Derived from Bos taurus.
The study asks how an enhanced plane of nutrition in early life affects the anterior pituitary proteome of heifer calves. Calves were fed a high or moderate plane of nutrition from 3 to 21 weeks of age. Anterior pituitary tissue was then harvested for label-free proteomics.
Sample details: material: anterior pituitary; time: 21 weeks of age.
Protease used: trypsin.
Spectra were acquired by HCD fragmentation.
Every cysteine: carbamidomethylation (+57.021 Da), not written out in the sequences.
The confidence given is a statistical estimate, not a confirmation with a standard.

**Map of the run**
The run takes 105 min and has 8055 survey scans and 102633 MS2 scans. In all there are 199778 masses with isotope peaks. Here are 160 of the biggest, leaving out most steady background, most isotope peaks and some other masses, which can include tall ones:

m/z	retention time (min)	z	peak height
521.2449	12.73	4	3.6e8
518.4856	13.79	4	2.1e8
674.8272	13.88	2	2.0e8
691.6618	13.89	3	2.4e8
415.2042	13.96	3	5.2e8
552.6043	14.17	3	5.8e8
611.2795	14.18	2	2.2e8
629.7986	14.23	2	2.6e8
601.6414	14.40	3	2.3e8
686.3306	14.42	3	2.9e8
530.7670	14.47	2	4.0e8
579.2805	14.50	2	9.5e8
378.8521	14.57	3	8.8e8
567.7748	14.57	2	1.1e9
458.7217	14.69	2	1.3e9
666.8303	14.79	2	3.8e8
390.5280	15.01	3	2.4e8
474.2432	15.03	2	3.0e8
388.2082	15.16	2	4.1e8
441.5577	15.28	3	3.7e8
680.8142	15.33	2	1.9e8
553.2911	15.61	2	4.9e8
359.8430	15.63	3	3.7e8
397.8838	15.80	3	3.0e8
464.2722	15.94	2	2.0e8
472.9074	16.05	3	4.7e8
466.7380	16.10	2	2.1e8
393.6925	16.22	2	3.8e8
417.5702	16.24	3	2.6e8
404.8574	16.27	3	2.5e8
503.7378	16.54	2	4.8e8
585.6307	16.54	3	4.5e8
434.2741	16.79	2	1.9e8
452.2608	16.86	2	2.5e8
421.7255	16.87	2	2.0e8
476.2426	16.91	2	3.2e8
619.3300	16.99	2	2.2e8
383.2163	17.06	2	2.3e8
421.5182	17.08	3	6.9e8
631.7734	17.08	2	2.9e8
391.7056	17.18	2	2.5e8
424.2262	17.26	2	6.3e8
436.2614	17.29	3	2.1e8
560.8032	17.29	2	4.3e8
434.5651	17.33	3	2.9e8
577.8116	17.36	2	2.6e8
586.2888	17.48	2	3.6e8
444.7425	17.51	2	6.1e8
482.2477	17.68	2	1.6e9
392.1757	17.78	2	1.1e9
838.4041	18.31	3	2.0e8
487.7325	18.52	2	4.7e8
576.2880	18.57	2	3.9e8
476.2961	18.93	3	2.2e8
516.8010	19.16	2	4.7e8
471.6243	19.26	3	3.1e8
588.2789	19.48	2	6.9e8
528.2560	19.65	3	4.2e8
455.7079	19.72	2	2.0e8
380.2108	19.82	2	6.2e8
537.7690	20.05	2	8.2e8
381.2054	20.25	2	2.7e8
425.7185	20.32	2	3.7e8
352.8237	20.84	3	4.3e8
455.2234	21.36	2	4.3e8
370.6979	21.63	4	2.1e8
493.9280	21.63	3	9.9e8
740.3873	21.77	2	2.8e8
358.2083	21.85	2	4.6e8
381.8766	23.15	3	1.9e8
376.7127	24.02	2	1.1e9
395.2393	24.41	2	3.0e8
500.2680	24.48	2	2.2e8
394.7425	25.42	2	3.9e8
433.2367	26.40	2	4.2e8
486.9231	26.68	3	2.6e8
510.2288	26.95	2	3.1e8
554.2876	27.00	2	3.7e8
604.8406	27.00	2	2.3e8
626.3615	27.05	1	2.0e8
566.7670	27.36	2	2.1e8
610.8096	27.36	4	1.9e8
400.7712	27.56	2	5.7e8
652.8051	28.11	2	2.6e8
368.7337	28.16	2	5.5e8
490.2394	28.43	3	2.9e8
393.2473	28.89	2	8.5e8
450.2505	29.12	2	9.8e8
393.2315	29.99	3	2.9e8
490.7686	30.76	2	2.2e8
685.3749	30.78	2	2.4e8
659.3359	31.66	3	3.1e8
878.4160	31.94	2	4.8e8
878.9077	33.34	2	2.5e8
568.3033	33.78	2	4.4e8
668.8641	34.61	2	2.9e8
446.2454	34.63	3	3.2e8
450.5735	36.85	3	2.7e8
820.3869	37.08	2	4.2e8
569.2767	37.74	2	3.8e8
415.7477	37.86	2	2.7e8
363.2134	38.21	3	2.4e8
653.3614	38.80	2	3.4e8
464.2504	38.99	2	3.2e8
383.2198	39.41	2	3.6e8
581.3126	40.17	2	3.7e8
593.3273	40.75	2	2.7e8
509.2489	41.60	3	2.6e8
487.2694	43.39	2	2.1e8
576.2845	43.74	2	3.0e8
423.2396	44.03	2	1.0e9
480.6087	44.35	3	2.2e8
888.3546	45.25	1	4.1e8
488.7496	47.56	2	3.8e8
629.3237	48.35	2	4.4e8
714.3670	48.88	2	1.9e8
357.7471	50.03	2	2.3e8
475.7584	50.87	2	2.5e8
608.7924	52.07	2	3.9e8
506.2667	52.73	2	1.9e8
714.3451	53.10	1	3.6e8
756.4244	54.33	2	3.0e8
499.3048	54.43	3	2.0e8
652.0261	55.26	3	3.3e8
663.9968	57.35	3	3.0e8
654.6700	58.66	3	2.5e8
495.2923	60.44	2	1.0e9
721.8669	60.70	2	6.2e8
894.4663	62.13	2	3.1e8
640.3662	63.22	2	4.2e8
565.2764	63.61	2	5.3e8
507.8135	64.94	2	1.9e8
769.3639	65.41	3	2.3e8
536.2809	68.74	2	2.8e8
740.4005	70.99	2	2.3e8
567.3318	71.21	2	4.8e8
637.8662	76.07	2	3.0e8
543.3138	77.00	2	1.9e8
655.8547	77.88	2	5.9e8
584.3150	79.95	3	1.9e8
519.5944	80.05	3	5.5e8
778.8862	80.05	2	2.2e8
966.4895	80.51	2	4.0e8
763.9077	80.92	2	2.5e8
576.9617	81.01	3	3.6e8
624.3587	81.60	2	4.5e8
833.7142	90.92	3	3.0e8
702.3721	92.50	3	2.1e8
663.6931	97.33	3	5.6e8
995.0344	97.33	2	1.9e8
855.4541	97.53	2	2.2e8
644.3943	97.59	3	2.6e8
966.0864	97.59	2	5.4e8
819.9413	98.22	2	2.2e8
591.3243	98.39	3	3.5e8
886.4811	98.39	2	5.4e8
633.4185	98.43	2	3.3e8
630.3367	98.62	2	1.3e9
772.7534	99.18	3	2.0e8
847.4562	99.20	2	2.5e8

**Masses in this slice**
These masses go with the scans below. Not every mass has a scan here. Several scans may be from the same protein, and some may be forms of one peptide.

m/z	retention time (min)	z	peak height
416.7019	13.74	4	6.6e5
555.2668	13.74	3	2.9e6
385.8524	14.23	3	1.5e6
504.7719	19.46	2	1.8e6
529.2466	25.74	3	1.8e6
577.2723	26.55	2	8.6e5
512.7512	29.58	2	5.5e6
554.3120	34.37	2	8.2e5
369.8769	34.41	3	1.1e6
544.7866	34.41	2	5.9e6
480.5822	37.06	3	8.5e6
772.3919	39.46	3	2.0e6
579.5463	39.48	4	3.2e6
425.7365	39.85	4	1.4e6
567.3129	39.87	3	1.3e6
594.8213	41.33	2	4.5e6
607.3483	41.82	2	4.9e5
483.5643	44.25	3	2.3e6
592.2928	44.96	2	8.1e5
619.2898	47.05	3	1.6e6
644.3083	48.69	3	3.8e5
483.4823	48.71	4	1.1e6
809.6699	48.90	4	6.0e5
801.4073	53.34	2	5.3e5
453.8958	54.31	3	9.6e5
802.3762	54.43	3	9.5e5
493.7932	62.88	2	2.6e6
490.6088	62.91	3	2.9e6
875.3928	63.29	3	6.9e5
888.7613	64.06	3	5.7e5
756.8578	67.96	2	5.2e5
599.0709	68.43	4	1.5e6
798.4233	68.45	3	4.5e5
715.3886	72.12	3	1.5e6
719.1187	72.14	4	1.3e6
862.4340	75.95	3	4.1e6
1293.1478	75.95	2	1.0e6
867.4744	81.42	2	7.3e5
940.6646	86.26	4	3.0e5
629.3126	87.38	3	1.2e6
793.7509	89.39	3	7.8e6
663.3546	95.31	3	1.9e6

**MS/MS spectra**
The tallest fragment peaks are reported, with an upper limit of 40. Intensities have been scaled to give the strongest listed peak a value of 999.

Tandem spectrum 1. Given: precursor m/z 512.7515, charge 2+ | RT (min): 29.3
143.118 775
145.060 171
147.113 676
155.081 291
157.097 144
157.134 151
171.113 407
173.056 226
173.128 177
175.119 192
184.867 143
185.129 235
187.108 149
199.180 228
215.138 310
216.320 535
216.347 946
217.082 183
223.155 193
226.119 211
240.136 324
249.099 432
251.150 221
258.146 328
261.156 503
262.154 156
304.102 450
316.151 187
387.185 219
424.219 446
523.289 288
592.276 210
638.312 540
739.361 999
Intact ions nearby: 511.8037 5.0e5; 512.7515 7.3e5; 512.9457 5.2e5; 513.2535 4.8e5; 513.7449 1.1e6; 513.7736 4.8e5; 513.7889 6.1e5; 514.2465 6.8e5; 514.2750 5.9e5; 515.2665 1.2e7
Peak labels:
- 147.113: y1
- 261.156: y2
- 424.219: y3
- 523.289: y4
- 638.312: y5
- 739.361: y6
- 173.056: b2
- 387.185: b4
- 145.060: a2
- 258.146: a3
- 316.151: int(TDV)
Top hit: DGLTDVYNK - 0.99

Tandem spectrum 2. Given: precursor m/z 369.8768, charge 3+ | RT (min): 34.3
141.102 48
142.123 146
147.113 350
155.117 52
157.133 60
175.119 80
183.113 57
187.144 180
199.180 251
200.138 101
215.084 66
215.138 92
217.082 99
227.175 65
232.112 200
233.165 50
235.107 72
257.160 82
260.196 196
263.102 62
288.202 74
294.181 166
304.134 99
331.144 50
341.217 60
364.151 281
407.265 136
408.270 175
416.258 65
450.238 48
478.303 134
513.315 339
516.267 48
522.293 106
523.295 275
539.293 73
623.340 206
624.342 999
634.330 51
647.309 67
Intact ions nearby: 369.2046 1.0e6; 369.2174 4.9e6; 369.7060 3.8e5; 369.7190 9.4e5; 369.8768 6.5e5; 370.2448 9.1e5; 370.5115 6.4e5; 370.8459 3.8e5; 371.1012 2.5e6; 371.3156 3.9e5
Peak labels:
- 175.119: y1
- 416.258: y3
- 513.315: y4
- 257.160: y4^2+
- 141.102: a2
Top hit: APTPDLPIQR - 0.90

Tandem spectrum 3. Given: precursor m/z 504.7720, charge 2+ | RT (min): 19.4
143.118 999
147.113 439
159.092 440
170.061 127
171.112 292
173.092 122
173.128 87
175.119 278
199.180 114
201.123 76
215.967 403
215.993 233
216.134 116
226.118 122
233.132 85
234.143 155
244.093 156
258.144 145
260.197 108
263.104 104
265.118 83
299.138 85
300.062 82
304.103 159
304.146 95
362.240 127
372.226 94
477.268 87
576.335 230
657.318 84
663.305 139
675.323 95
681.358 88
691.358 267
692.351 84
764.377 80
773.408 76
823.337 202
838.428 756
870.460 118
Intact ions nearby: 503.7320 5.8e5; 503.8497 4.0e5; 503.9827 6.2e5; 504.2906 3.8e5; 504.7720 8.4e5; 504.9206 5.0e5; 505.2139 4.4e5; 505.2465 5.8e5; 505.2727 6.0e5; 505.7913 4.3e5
Peak labels:
- 147.113: y1
- 362.240: y3
- 477.268: y4
- 576.335: y5
- 691.358: y6
- 838.428: y7
- 171.112: b2
- 143.118: a2
- 216.134: int(SK)
- 263.104: int(FD)
Top hit: AVFDVDSKK - 0.99

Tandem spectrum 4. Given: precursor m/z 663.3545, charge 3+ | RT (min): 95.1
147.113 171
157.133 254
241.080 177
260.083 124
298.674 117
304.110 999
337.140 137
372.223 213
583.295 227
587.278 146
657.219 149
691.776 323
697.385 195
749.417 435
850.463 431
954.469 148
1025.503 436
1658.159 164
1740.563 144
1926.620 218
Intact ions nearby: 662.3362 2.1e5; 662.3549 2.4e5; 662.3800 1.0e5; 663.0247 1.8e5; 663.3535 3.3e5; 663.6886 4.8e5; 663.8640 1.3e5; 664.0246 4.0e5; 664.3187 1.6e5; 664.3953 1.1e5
Peak labels:
- 147.113: y1
- 749.417: y7
- 850.463: y8
- 583.295: b5
- 954.469: b8
- 1025.503: b9
Top hit: GQHFILEEAITGDFALVK - 0.90

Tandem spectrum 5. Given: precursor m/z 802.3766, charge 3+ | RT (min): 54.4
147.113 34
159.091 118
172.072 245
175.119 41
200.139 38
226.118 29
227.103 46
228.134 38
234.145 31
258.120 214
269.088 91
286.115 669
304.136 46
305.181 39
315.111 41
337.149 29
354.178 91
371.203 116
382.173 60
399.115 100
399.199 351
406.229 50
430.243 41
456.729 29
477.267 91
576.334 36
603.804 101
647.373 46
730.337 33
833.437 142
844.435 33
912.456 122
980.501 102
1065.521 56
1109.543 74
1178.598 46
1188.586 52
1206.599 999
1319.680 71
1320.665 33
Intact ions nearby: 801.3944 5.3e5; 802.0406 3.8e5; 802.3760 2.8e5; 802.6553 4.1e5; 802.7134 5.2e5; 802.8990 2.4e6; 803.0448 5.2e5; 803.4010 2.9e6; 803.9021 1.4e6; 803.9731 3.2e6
Peak labels: no assignments
Top hit: no confident match

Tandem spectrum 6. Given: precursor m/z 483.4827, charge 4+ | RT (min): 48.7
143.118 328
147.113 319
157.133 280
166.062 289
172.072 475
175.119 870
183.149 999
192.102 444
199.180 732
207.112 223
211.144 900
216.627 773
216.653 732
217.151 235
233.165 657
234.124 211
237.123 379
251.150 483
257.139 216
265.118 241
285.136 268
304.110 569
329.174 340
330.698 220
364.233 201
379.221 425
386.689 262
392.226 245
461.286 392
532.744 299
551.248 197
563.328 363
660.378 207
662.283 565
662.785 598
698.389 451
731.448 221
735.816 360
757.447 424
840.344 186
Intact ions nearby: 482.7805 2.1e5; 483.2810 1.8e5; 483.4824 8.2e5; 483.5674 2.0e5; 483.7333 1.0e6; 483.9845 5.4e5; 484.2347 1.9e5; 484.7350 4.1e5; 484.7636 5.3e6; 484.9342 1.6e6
Peak labels:
- 175.119: y1
- 329.174: y4^2+
- 386.689: y5^2+
- 532.744: y7^2+
- 662.283: y10^2+
- 735.816: y11^2+
- 211.144: b2
- 461.286: b4
- 183.149: a2
- 364.233: int(LIH)
- 662.785: y10^2+ iso1
Top hit: PLIHFGSDYEDRYYR - 0.99

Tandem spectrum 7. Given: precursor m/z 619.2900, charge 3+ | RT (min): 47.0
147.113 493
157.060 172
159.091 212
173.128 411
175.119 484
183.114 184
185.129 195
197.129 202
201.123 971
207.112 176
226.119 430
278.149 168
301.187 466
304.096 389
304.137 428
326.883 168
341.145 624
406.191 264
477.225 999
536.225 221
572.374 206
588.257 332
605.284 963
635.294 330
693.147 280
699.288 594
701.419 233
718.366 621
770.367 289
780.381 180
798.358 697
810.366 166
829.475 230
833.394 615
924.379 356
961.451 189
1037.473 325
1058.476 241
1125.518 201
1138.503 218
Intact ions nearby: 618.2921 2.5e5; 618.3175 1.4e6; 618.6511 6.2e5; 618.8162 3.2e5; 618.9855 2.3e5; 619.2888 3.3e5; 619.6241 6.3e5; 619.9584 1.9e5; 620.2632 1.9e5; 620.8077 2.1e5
Peak labels:
- 175.119: y1
- 406.191: y3
- 477.225: y4
- 605.284: y5
- 718.366: y6
- 833.394: y7
- 961.451: y8
- 197.129: b2
- 635.294: b5
- 798.358: b6
- 1138.503: b9
- 588.257: y5-NH3
- 770.367: a6
- 226.119: int(PQ)
- 341.145: int(PQD)
- 536.225: int(PDHW)
- 699.288: int(PDHWY)
- 159.091: imm(W)
Top hit: VPDHWYPQDLQACAR - 0.99

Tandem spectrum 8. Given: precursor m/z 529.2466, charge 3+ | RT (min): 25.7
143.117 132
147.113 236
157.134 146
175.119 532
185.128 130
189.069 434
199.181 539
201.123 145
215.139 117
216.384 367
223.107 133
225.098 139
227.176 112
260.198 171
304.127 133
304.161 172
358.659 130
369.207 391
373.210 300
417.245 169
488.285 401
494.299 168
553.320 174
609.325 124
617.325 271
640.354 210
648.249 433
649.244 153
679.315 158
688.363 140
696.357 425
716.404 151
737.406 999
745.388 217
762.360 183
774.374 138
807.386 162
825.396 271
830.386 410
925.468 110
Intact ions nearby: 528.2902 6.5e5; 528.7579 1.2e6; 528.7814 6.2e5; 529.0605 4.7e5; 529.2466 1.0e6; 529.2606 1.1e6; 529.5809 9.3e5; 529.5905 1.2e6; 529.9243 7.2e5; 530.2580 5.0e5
Peak labels:
- 147.113: y1
- 260.198: y2
- 494.299: y4
- 609.325: y5
- 696.357: y6
- 825.396: y7
- 225.098: b2
- 648.249: b6
- 807.386: y7-H2O
Top hit: SHHDGNIESDSFLK - 0.99

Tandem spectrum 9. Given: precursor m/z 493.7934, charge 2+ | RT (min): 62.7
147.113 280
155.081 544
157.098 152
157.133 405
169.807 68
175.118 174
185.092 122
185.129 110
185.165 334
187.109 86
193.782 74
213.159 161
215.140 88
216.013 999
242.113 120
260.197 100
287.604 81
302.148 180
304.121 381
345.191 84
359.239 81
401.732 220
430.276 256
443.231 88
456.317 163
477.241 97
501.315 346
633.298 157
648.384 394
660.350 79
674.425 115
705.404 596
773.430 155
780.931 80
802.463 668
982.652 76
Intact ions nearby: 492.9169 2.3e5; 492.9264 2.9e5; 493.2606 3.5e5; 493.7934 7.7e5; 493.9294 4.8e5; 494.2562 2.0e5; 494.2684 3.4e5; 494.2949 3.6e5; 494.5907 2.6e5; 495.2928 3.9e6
Peak labels:
- 175.118: y1
- 359.239: y3
- 430.276: y4
- 501.315: y5
- 648.384: y6
- 705.404: y7
- 802.463: y8
- 401.732: y8^2+
- 185.129: b2
- 157.133: a2
- 155.081: int(PG)
- 302.148: int(PGF)
Top hit: ALPGFAAALR - 0.99

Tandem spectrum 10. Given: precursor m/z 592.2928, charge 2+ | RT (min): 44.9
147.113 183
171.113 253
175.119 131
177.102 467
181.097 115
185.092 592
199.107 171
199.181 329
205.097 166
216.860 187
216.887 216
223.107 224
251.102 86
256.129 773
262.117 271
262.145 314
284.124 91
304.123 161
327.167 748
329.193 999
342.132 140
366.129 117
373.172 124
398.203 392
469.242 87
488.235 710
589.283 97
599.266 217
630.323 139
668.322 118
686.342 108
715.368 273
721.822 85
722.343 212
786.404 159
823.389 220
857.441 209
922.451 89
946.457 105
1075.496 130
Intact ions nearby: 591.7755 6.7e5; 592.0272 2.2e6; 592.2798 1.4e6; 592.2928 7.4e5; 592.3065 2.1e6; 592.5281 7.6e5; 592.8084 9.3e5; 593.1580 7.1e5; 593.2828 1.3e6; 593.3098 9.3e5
Peak labels:
- 175.119: y1
- 722.343: y6
- 823.389: y7
- 922.451: y8
- 262.117: b2
Top hit: FNVTTVDMTR - 0.90

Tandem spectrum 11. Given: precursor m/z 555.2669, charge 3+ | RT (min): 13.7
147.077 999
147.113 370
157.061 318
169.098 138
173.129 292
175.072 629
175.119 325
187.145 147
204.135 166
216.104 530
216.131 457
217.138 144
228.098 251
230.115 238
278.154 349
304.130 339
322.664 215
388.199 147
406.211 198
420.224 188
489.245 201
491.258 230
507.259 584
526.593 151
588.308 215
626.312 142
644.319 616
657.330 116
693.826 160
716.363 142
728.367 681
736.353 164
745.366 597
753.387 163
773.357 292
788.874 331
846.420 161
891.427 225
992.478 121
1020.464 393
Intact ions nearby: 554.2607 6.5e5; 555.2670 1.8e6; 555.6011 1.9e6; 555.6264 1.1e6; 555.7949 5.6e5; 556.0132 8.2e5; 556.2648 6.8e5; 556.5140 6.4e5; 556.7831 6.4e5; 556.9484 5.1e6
Peak labels:
- 147.113: y1
- 278.154: y2
- 406.211: y3
- 507.259: y4
- 644.319: y5
- 322.664: y5^2+
- 773.357: y6
- 745.366: y13^2+
- 788.874: y14^2+
- 175.072: b2
- 489.245: b5
- 657.330: b7
- 728.367: b8
- 891.427: b9
- 1020.464: b10
- 693.826: b13^2+
- 388.199: y3-H2O
- 626.312: y5-H2O
- 736.353: y13-H2O^2+
- 157.061: b2-H2O
- 228.098: b3-H2O
- 147.077: a2
- 992.478: a10
- 169.098: int(PA)
- 230.115: int(TQ)
Top hit: SSASRPAAYEHTQMK - 0.99

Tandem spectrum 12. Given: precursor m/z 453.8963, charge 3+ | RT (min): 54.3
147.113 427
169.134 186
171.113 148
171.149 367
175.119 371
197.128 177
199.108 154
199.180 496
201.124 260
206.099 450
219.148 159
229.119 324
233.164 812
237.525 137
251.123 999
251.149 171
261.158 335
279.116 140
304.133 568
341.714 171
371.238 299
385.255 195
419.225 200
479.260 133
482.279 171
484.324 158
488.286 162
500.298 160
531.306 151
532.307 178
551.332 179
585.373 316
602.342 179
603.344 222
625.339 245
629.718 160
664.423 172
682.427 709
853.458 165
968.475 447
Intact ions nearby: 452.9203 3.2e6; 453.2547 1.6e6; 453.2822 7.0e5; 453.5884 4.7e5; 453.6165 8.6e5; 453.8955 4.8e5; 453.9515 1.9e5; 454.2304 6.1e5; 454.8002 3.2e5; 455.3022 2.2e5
Peak labels:
- 147.113: y1
- 261.158: y2
- 488.286: y4
- 625.339: y5
- 853.458: y7
- 968.475: y8
- 279.116: b2
- 251.123: a2
Top hit: MFIDDLHNLNK - 0.99

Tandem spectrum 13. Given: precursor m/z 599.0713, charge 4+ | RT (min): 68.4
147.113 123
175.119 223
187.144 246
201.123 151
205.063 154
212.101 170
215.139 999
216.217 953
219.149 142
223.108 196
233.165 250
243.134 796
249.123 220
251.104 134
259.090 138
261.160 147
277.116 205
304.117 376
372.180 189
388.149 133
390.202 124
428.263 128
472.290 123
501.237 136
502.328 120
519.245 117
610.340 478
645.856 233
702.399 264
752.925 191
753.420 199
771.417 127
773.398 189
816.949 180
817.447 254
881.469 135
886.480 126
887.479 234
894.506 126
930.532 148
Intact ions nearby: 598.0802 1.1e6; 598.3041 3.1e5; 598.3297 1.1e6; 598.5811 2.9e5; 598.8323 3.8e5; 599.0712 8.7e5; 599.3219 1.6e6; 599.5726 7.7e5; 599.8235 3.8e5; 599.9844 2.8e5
Peak labels:
- 175.119: y1
- 472.290: y4
- 610.340: y10^2+
- 645.856: y11^2+
- 702.399: y12^2+
- 752.925: y13^2+
- 816.949: y14^2+
- 881.469: y15^2+
- 243.134: b2
- 372.180: b3
- 519.245: b4
- 501.237: b4-H2O
- 215.139: a2
- 201.123: int(LS)
- 233.165: int(FL-CO)
- 249.123: int(EF-CO)
- 259.090: int(EE)
- 261.160: int(FL)
- 277.116: int(EF)
- 390.202: int(EFL)
- 753.420: y13^2+ iso1
- 817.447: y14^2+ iso1
Top hit: IEEFLEQTLAPPRYPHLSPR - 0.99

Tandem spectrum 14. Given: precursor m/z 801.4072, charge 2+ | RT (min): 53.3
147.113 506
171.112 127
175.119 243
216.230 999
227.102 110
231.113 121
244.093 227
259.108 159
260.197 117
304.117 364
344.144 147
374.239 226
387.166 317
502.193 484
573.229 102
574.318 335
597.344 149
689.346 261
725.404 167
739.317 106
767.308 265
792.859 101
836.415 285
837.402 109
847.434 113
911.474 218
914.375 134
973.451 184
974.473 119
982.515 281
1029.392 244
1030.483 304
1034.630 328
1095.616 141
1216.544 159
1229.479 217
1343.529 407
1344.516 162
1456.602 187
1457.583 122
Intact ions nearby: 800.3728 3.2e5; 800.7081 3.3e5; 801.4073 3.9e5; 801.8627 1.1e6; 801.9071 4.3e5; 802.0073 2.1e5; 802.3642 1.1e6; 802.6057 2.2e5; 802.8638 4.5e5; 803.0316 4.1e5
Peak labels:
- 175.119: y1
- 597.344: y5
- 725.404: y6
- 911.474: y7
- 982.515: y8
- 1095.616: y9
- 344.144: b3
Top hit: VDEYLAWQHTALR - 0.90

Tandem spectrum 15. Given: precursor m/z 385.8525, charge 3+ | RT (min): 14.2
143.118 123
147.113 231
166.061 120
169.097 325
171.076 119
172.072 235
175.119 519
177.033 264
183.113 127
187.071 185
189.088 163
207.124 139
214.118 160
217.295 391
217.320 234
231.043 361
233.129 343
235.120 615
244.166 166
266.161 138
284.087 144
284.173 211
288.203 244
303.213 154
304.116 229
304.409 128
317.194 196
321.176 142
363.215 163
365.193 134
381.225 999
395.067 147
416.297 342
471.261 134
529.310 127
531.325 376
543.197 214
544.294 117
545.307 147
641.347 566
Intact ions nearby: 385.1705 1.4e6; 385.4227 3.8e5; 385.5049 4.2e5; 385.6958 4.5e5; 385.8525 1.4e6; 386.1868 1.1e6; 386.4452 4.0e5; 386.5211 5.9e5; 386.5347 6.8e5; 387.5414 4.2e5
Peak labels:
- 147.113: y1
- 284.173: y2
- 381.225: y3
- 544.294: y4
- 641.347: y5
- 321.176: y5^2+
- 214.118: b2
- 266.161: y2-H2O
- 363.215: y3-H2O
Top hit: VNGEDPYPHK - 0.99

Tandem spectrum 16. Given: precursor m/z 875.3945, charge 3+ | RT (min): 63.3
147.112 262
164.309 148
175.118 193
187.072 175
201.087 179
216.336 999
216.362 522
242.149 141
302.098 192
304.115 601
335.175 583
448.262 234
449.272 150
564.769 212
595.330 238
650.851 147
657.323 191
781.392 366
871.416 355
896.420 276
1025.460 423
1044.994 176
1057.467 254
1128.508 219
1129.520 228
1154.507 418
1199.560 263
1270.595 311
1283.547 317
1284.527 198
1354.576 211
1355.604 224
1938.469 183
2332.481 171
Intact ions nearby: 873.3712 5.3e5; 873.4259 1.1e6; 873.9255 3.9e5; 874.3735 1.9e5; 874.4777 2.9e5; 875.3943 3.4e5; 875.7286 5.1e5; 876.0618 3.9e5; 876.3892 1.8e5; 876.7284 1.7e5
Peak labels:
- 147.112: y1
- 335.175: y3
- 448.262: y4
- 595.330: y5
- 781.392: y7
- 896.420: y8
- 1025.460: y9
- 1154.507: y10
- 1283.547: y11
- 1354.576: y12
- 657.323: b5
- 871.416: b7
- 1057.467: b9
- 1128.508: b10
- 564.769: b10^2+
- 1199.560: b11
- 1270.595: b12
- 187.072: int(DA)
- 201.087: int(AE)
- 302.098: int(DAD)
- 1129.520: b10 iso1
Top hit: LREEEVDADAAAAEEEDGEFLGMK - 0.99

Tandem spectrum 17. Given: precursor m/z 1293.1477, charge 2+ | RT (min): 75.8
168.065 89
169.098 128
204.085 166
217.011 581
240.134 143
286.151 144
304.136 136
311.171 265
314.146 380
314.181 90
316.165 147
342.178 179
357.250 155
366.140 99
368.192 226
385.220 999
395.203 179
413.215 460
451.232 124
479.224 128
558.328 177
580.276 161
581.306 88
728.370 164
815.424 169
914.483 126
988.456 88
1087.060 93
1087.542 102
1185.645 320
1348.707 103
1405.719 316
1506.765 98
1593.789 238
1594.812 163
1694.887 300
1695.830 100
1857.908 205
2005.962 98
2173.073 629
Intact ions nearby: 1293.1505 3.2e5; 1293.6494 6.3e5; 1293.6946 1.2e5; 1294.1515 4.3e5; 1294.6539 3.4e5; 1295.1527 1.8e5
Peak labels:
- 357.250: y3
- 558.328: y6
- 815.424: y8
- 914.483: y9
- 1185.645: y12
- 1348.707: y13
- 1405.719: y14
- 1506.765: y15
- 1593.789: y16
- 1694.887: y17
- 1857.908: y18
- 2173.073: y21
- 1087.060: y21^2+
- 314.146: b5
- 413.215: b6
- 581.306: b8
- 728.370: b9
- 395.203: b6-H2O
- 286.151: a5
- 385.220: a6
- 169.098: int(PA)
- 316.165: int(PAF)
- 479.224: int(PAFY)
- 580.276: int(PAFYT)
Top hit: AGGAGVPAFYTSTGYGTLVQEGGSPIK - 0.99

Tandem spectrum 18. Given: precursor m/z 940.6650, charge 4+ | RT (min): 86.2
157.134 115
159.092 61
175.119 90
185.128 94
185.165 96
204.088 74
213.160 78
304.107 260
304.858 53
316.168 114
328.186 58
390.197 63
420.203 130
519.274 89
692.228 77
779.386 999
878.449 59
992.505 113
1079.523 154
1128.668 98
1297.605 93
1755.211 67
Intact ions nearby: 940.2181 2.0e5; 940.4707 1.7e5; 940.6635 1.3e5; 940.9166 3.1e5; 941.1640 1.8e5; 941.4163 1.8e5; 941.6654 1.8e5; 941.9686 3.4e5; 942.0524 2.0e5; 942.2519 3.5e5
Peak labels:
- 175.119: y1
- 420.203: y3
- 519.274: y4
- 779.386: y6
- 390.197: y6^2+
- 878.449: y7
- 992.505: y8
- 1079.523: y9
- 1297.605: y11
- 185.128: b2
- 316.168: b3
- 157.134: a2
Top hit: AIMMASQNLMCGHQDVMVAGGMESMSNVPYVMNR - 0.90

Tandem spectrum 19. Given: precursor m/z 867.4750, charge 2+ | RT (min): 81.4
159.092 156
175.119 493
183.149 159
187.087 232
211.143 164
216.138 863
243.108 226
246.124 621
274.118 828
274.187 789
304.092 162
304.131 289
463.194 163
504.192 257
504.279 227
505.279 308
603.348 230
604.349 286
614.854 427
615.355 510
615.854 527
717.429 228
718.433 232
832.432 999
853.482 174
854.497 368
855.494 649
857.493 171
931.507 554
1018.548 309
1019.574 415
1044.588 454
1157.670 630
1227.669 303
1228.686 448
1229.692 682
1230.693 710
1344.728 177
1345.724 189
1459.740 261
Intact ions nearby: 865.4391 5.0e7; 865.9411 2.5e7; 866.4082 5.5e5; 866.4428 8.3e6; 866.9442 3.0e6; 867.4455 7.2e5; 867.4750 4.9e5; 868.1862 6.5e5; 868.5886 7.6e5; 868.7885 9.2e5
Peak labels:
- 175.119: y1
- 604.349: y6
- 832.432: y8
- 931.507: y9
- 1044.588: y10
- 1157.670: y11
- 463.194: b4
Top hit: GYNQILIVPMGATSIR picked at isotope +1 - 0.90

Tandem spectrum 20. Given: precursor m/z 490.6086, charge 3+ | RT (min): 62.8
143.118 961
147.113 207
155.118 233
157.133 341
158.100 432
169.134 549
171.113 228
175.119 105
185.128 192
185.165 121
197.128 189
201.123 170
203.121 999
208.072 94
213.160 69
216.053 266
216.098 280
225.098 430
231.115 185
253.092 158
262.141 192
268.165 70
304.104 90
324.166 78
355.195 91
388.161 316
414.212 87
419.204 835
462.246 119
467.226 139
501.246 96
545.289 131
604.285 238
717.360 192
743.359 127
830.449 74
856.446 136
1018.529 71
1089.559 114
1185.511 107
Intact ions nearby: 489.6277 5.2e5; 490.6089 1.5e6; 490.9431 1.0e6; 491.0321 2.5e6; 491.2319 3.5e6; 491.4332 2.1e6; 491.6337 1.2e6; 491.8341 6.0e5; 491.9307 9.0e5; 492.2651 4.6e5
Peak labels:
- 175.119: y1
- 467.226: y3
- 604.285: y4
- 717.360: y5
- 830.449: y6
- 1018.529: y8
- 1089.559: y9
- 545.289: y9^2+
- 185.128: b2
- 157.133: a2
Top hit: ALPVASTLLHYER - 0.99

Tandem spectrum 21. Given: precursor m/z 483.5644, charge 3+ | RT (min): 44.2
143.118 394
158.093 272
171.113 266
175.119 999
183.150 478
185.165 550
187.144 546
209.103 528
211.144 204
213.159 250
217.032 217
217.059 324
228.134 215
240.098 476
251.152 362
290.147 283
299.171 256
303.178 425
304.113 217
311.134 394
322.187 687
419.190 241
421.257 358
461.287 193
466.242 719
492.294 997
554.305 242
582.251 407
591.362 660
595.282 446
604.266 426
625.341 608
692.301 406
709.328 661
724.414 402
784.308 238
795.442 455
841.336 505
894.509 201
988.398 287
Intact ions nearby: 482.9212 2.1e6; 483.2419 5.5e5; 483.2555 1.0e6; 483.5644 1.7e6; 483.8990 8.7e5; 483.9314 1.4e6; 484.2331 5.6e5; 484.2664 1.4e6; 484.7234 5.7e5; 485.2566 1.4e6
Relative to scan 6, this peptide measures about 482.23 Da lighter. The peaks in common include that scan's b2, b4 and y1.
Peak labels:
- 175.119: y1
- 290.147: y2
- 419.190: y3
- 582.251: y4
- 784.308: y6
- 841.336: y7
- 988.398: y8
- 211.144: b2
- 461.287: b4
- 158.093: y1-NH3
- 183.150: a2
Top hit: PLIHFGSDYEDR - 0.99
Likely interfering peptide: AHLVAVFNEYQR/3 at m/z 482.92, with b2 209.103, y2 303.178, b3 322.187, b4 421.257, y3 466.242, b5 492.294, b6 591.362, y4 595.282, y5 709.328

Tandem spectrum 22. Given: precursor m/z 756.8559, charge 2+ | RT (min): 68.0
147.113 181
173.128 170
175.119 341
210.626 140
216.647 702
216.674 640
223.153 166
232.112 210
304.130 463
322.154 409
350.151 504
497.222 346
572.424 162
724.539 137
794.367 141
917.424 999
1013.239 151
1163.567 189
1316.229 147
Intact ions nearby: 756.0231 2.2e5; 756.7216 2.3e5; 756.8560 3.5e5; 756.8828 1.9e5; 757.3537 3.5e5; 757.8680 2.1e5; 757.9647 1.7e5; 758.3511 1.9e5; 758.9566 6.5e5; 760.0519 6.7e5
Peak labels:
- 175.119: y1
- 917.424: y8
- 1163.567: y10
- 350.151: b2
- 497.222: b3
- 322.154: a2
Top hit: WYFVPSVGQCNR - 0.90

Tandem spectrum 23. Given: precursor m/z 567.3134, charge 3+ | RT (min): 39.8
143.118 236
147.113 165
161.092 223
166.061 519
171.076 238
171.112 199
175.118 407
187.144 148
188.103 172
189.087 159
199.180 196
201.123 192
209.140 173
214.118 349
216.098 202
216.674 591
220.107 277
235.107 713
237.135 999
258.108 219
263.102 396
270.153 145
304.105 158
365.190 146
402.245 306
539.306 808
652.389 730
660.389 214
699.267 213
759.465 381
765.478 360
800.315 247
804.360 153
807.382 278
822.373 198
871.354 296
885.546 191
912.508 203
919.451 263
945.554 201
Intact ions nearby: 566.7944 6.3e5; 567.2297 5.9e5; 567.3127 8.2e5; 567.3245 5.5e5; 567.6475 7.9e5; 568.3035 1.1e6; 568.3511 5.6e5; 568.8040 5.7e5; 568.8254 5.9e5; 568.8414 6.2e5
Peak labels:
- 175.118: y1
- 402.245: y3
- 539.306: y4
- 270.153: y4^2+
- 652.389: y5
- 765.478: y6
- 237.135: b2
- 365.190: b3
- 822.373: b8
- 804.360: b8-H2O
- 209.140: a2
Top hit: VHQSPDGTLLIHNLR - 0.99

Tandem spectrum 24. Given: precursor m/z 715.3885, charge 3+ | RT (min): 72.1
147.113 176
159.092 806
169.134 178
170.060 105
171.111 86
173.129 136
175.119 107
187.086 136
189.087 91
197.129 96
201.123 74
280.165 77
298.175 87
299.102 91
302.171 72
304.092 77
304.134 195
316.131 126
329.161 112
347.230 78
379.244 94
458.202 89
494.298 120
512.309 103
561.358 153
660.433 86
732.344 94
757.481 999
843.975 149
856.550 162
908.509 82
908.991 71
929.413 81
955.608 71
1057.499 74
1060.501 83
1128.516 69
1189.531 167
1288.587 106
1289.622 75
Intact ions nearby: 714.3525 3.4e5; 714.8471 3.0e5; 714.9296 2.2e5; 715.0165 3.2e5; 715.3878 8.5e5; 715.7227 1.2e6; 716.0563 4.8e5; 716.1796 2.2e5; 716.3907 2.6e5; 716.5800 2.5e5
Peak labels:
- 147.113: y1
- 347.230: y3
- 561.358: y5
- 660.433: y6
- 757.481: y7
- 379.244: y7^2+
- 856.550: y8
- 955.608: y9
- 843.975: y16^2+
- 908.509: y17^2+
- 329.161: b3
- 458.202: b4
- 1060.501: b10
- 1189.531: b11
- 1288.587: b12
- 929.413: b9-NH3
- 169.134: int(VP-CO)
- 173.129: int(VT-CO)
- 197.129: int(VP)
- 201.123: int(VT)
- 280.165: int(PVT-H2O)
- 298.175: int(PVT)
- 316.131: int(WE)
- 512.309: int(PVTIT)
- 159.092: imm(W)
Top hit: AAWEAGRFGNEVVPVTITVK - 0.99

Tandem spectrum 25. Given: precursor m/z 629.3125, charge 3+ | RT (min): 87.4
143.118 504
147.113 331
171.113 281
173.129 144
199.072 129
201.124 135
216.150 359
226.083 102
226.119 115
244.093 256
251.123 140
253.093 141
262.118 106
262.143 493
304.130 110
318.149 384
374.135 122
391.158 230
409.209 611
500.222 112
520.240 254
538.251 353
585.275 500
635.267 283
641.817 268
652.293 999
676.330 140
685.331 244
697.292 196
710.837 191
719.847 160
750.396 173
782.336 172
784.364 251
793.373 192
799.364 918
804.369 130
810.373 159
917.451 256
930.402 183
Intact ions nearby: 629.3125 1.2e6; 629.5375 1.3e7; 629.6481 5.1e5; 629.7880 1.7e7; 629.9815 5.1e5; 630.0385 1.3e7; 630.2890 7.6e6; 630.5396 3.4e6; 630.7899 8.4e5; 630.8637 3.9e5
Peak labels:
- 697.292: b5
- 810.373: b6
- 641.817: b10^2+
- 685.331: b11^2+
- 676.330: b11-H2O^2+
Top hit: YRDFDIPVEFSGVWR - 0.90

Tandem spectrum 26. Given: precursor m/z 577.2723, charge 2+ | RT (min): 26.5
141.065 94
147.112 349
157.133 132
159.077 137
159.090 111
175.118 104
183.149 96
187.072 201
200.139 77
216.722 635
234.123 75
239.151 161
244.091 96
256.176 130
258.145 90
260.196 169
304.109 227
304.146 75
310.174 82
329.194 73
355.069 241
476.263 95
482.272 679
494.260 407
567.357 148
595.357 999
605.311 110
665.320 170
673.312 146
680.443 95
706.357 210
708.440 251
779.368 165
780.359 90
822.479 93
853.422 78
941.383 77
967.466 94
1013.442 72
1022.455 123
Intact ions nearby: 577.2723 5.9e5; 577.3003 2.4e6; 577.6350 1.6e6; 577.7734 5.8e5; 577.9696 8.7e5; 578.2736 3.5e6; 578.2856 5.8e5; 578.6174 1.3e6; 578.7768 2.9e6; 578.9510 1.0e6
Peak labels:
- 147.112: y1
- 260.196: y2
- 476.263: y4
- 605.311: y5
- 706.357: y6
- 853.422: y7
- 967.466: y8
- 187.072: b2
- 159.077: a2
Top hit: GENFTETDIK - 0.99
Likely interfering peptide: VRPEIINENGNPSYK/3 at m/z 577.30, with b2 256.176, y2 310.174, b4 482.272, y4 494.260, b5 595.357, y6 665.320, b6 708.440, y7 779.368, b7 822.479

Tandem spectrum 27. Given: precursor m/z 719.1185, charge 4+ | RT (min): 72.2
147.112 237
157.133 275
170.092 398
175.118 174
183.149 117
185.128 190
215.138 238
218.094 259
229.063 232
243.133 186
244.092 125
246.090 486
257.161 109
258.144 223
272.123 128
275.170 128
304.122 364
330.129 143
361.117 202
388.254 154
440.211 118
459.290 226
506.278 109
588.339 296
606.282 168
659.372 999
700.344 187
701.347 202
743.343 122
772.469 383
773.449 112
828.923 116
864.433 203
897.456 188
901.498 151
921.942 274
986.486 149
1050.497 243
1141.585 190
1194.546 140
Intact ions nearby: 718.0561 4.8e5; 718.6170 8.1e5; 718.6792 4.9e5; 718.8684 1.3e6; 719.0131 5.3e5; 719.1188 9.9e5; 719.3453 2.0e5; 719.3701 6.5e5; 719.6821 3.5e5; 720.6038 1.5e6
Peak labels:
- 147.112: y1
- 275.170: y2
- 388.254: y3
- 459.290: y4
- 588.339: y5
- 659.372: y6
- 901.498: y8
- 185.128: b2
- 828.923: b15^2+
- 864.433: b16^2+
- 921.942: b17^2+
- 1050.497: b19^2+
- 257.161: y2-H2O
- 258.144: y2-NH3
- 506.278: y9-H2O^2+
- 157.133: a2
- 215.138: int(EI-CO)
- 243.133: int(EI)
- 244.092: int(DQ)
- 272.123: int(AEA)
Top hit: LAYGAGRDEVRPEEIADQELAEALQK picked at isotope +2 - 0.90

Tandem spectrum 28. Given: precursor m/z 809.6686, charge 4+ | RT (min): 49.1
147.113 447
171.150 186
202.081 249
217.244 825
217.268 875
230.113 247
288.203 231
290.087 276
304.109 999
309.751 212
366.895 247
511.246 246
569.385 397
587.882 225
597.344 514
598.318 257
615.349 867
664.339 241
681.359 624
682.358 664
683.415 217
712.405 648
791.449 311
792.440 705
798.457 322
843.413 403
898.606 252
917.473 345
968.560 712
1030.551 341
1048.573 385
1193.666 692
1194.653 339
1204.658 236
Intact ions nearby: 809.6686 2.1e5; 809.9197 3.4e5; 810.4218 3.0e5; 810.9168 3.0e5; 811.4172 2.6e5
Peak labels:
- 288.203: y2
- 569.385: y5
- 683.415: y6
- 798.457: y7
- 968.560: y9
- 1193.666: y11
- 597.344: y11^2+
- 664.339: b6
Top hit: QRQPPGVQQSHSAPGEIASSPQGLDNPALLR - 0.60

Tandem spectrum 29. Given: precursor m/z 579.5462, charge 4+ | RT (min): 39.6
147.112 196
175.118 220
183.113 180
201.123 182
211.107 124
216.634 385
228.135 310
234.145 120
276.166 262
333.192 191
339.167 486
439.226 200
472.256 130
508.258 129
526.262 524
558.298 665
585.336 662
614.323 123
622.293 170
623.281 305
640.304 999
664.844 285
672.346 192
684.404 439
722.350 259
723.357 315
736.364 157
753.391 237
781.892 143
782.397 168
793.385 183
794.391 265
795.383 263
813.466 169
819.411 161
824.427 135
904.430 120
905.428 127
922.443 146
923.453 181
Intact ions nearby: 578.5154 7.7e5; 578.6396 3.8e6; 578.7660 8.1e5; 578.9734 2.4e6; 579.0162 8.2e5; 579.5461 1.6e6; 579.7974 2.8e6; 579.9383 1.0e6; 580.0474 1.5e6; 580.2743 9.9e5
Peak labels:
- 175.118: y1
- 276.166: y2
- 439.226: y3
- 526.262: y4
- 640.304: y5
- 753.391: y6
- 824.427: y7
- 614.323: b10^2+
- 664.844: b11^2+
- 781.892: b13^2+
- 622.293: y5-H2O
- 623.281: y5-NH3
- 736.364: y6-NH3
- 782.397: b13^2+ iso1
Top hit: KLNITREEQDTYALNSYTR - 0.99
Likely interfering peptide: SRDLLVQQASQCLSK/3 at m/z 578.31, with y1 147.112, y2 234.145, b5 585.336, b6 684.404, y6 722.350, y7 793.385

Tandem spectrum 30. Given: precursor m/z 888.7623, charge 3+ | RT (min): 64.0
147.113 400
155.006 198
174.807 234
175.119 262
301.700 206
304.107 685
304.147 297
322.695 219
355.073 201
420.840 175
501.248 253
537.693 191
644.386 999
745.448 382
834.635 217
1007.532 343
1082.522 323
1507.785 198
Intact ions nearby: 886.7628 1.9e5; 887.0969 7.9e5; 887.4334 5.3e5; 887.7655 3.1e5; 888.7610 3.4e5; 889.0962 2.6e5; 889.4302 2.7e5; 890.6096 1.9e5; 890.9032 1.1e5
Peak labels:
- 147.113: y1
- 644.386: y5
- 322.695: y5^2+
- 745.448: y6
- 1007.532: y8
- 1082.522: y19^2+
- 501.248: b4
Top hit: VTYHPDGPEGQAYEIDFTPPFRK - 0.60

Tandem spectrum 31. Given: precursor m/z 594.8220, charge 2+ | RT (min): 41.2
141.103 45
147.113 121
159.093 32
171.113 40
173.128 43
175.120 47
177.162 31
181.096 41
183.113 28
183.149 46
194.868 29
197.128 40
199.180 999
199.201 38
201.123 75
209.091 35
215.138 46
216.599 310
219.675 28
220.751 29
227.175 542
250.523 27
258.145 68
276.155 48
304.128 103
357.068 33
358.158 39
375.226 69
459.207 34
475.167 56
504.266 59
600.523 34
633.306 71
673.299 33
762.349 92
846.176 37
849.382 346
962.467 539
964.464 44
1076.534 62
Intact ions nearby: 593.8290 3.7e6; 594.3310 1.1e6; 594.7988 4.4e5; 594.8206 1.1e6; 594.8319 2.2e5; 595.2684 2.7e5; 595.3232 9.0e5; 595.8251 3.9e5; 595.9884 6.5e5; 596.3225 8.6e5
Peak labels:
- 147.113: y1
- 276.155: y2
- 375.226: y3
- 504.266: y4
- 633.306: y5
- 762.349: y6
- 849.382: y7
- 962.467: y8
- 227.175: b2
- 258.145: y2-H2O
- 199.180: a2
- 173.128: int(LS-CO)
- 183.113: int(LS-H2O)
- 201.123: int(LS)
- 358.158: int(EEV)
- 459.207: int(LSEE)
- 475.167: int(SEEE)
Top hit: LLLSEEEVEK - 0.99

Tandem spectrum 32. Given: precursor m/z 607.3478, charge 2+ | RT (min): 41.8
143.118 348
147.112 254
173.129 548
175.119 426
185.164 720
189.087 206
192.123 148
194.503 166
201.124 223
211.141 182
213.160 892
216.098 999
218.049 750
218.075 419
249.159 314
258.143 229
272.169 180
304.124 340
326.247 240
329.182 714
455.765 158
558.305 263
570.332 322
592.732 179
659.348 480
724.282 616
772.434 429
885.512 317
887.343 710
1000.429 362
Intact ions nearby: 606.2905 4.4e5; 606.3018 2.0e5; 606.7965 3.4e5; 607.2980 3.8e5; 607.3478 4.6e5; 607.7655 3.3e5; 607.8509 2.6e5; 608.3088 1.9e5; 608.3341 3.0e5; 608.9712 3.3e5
Peak labels:
- 175.119: y1
- 272.169: y2
- 558.305: y5
- 659.348: y6
- 772.434: y7
- 885.512: y8
- 216.098: b2
- 329.182: b3
Top hit: TNLLITSAQPR - 0.99

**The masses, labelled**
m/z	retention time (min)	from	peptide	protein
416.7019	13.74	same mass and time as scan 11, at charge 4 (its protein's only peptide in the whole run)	SSASRPAAYEHTQMK	BCAP29 (rests on one peptide)
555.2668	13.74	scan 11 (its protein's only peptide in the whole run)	SSASRPAAYEHTQMK	BCAP29 (rests on one peptide)
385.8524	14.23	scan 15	VNGEDPYPHK	KARS1
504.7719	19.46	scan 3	AVFDVDSKK	OXCT1
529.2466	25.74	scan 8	SHHDGNIESDSFLK	SON
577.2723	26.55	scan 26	GENFTETDIK	PRNP
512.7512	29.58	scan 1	DGLTDVYNK	ACAT1
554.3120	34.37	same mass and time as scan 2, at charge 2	APTPDLPIQR	IGDCC4
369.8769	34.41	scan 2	APTPDLPIQR	IGDCC4
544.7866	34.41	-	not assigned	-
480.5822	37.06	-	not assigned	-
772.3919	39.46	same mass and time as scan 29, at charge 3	KLNITREEQDTYALNSYTR	ACAT1
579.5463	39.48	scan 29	KLNITREEQDTYALNSYTR	ACAT1
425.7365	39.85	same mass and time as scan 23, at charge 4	VHQSPDGTLLIHNLR	PAPLN
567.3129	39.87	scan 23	VHQSPDGTLLIHNLR	PAPLN
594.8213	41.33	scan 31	LLLSEEEVEK	PPCS
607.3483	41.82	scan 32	TNLLITSAQPR	IGDCC4
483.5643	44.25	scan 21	PLIHFGSDYEDR	PRNP
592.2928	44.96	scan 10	FNVTTVDMTR	CLIC2
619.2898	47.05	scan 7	VPDHWYPQDLQACAR	GSTT1
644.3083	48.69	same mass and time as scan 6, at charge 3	PLIHFGSDYEDRYYR	PRNP
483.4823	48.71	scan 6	PLIHFGSDYEDRYYR	PRNP
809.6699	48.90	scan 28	QRQPPGVQQSHSAPGEIASSPQGLDNPALLR (uncertain)	DDI2, if the peptide is right
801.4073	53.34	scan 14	VDEYLAWQHTALR	GSTT1
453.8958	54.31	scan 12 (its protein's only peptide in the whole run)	MFIDDLHNLNK	MRPL51 (rests on one peptide)
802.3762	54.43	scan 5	not assigned	-
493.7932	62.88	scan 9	ALPGFAAALR	PPCS
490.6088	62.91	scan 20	ALPVASTLLHYER	PAPLN
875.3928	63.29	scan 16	LREEEVDADAAAAEEEDGEFLGMK	YIPF3
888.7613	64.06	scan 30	VTYHPDGPEGQAYEIDFTPPFRK (uncertain)	KARS1, if the peptide is right
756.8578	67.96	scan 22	WYFVPSVGQCNR	PAPLN
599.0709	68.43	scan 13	IEEFLEQTLAPPRYPHLSPR	CLIC2
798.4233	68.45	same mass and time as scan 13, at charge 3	IEEFLEQTLAPPRYPHLSPR	CLIC2
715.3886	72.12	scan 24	AAWEAGRFGNEVVPVTITVK	ACAT1
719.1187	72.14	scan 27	LAYGAGRDEVRPEEIADQELAEALQK picked at isotope +2	DDI2
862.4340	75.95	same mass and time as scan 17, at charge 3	AGGAGVPAFYTSTGYGTLVQEGGSPIK	OXCT1
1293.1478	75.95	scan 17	AGGAGVPAFYTSTGYGTLVQEGGSPIK	OXCT1
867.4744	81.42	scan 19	GYNQILIVPMGATSIR picked at isotope +1	PAPLN
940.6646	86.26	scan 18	AIMMASQNLMCGHQDVMVAGGMESMSNVPYVMNR	ACAT1
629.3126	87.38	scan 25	YRDFDIPVEFSGVWR	CLIC2
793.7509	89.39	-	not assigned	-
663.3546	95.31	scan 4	GQHFILEEAITGDFALVK	OXCT1

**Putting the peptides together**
- Scans 1, 18, 24 and 29: 4 peptides of Acetyl-CoA acetyltransferase, mitochondrial (ACAT1, Q29RZ0). These scans cover residues 127-160, 177-185, 198-216 and 219-238 of its 422 residues.
- Scans 2 and 32: 2 peptides of Immunoglobulin superfamily DCC subclass member 4 (IGDCC4, F1MGX7). These scans cover residues 295-305 and 739-748 of its 1252 residues.
- Scans 3, 4 and 17: 3 peptides of Succinyl-CoA:3-ketoacid-coenzyme A transferase (OXCT1, Q24JZ7). These scans cover residues 147-173, 194-211 and 474-482 of its 520 residues.
- Scans 6, 21 and 26: 3 peptides of Major prion protein (PRNP, P10279). These scans cover residues 148-162 and 206-215 of its 264 residues.
- Scans 7 and 14: 2 peptides of Glutathione S-transferase theta-1 (GSTT1, Q2NL00). These scans cover residues 80-107 of its 240 residues.
- Scans 9 and 31: 2 peptides of Phosphopantothenate--cysteine ligase (PPCS, A0A3S5ZP75). These scans cover residues 124-133 and 278-287 of its 311 residues.
- Scans 10, 13 and 25: 3 peptides of Chloride intracellular channel protein 2 (CLIC2, A2VE46). These scans cover residues 47-56, 86-105 and 200-214 of its 247 residues.
- Scans 19, 20, 22 and 23: 4 peptides of Papilin (PAPLN, A0AAA9RVQ1). These scans cover residues 217-232, 265-277, 806-817 and 1209-1223 of its 1313 residues.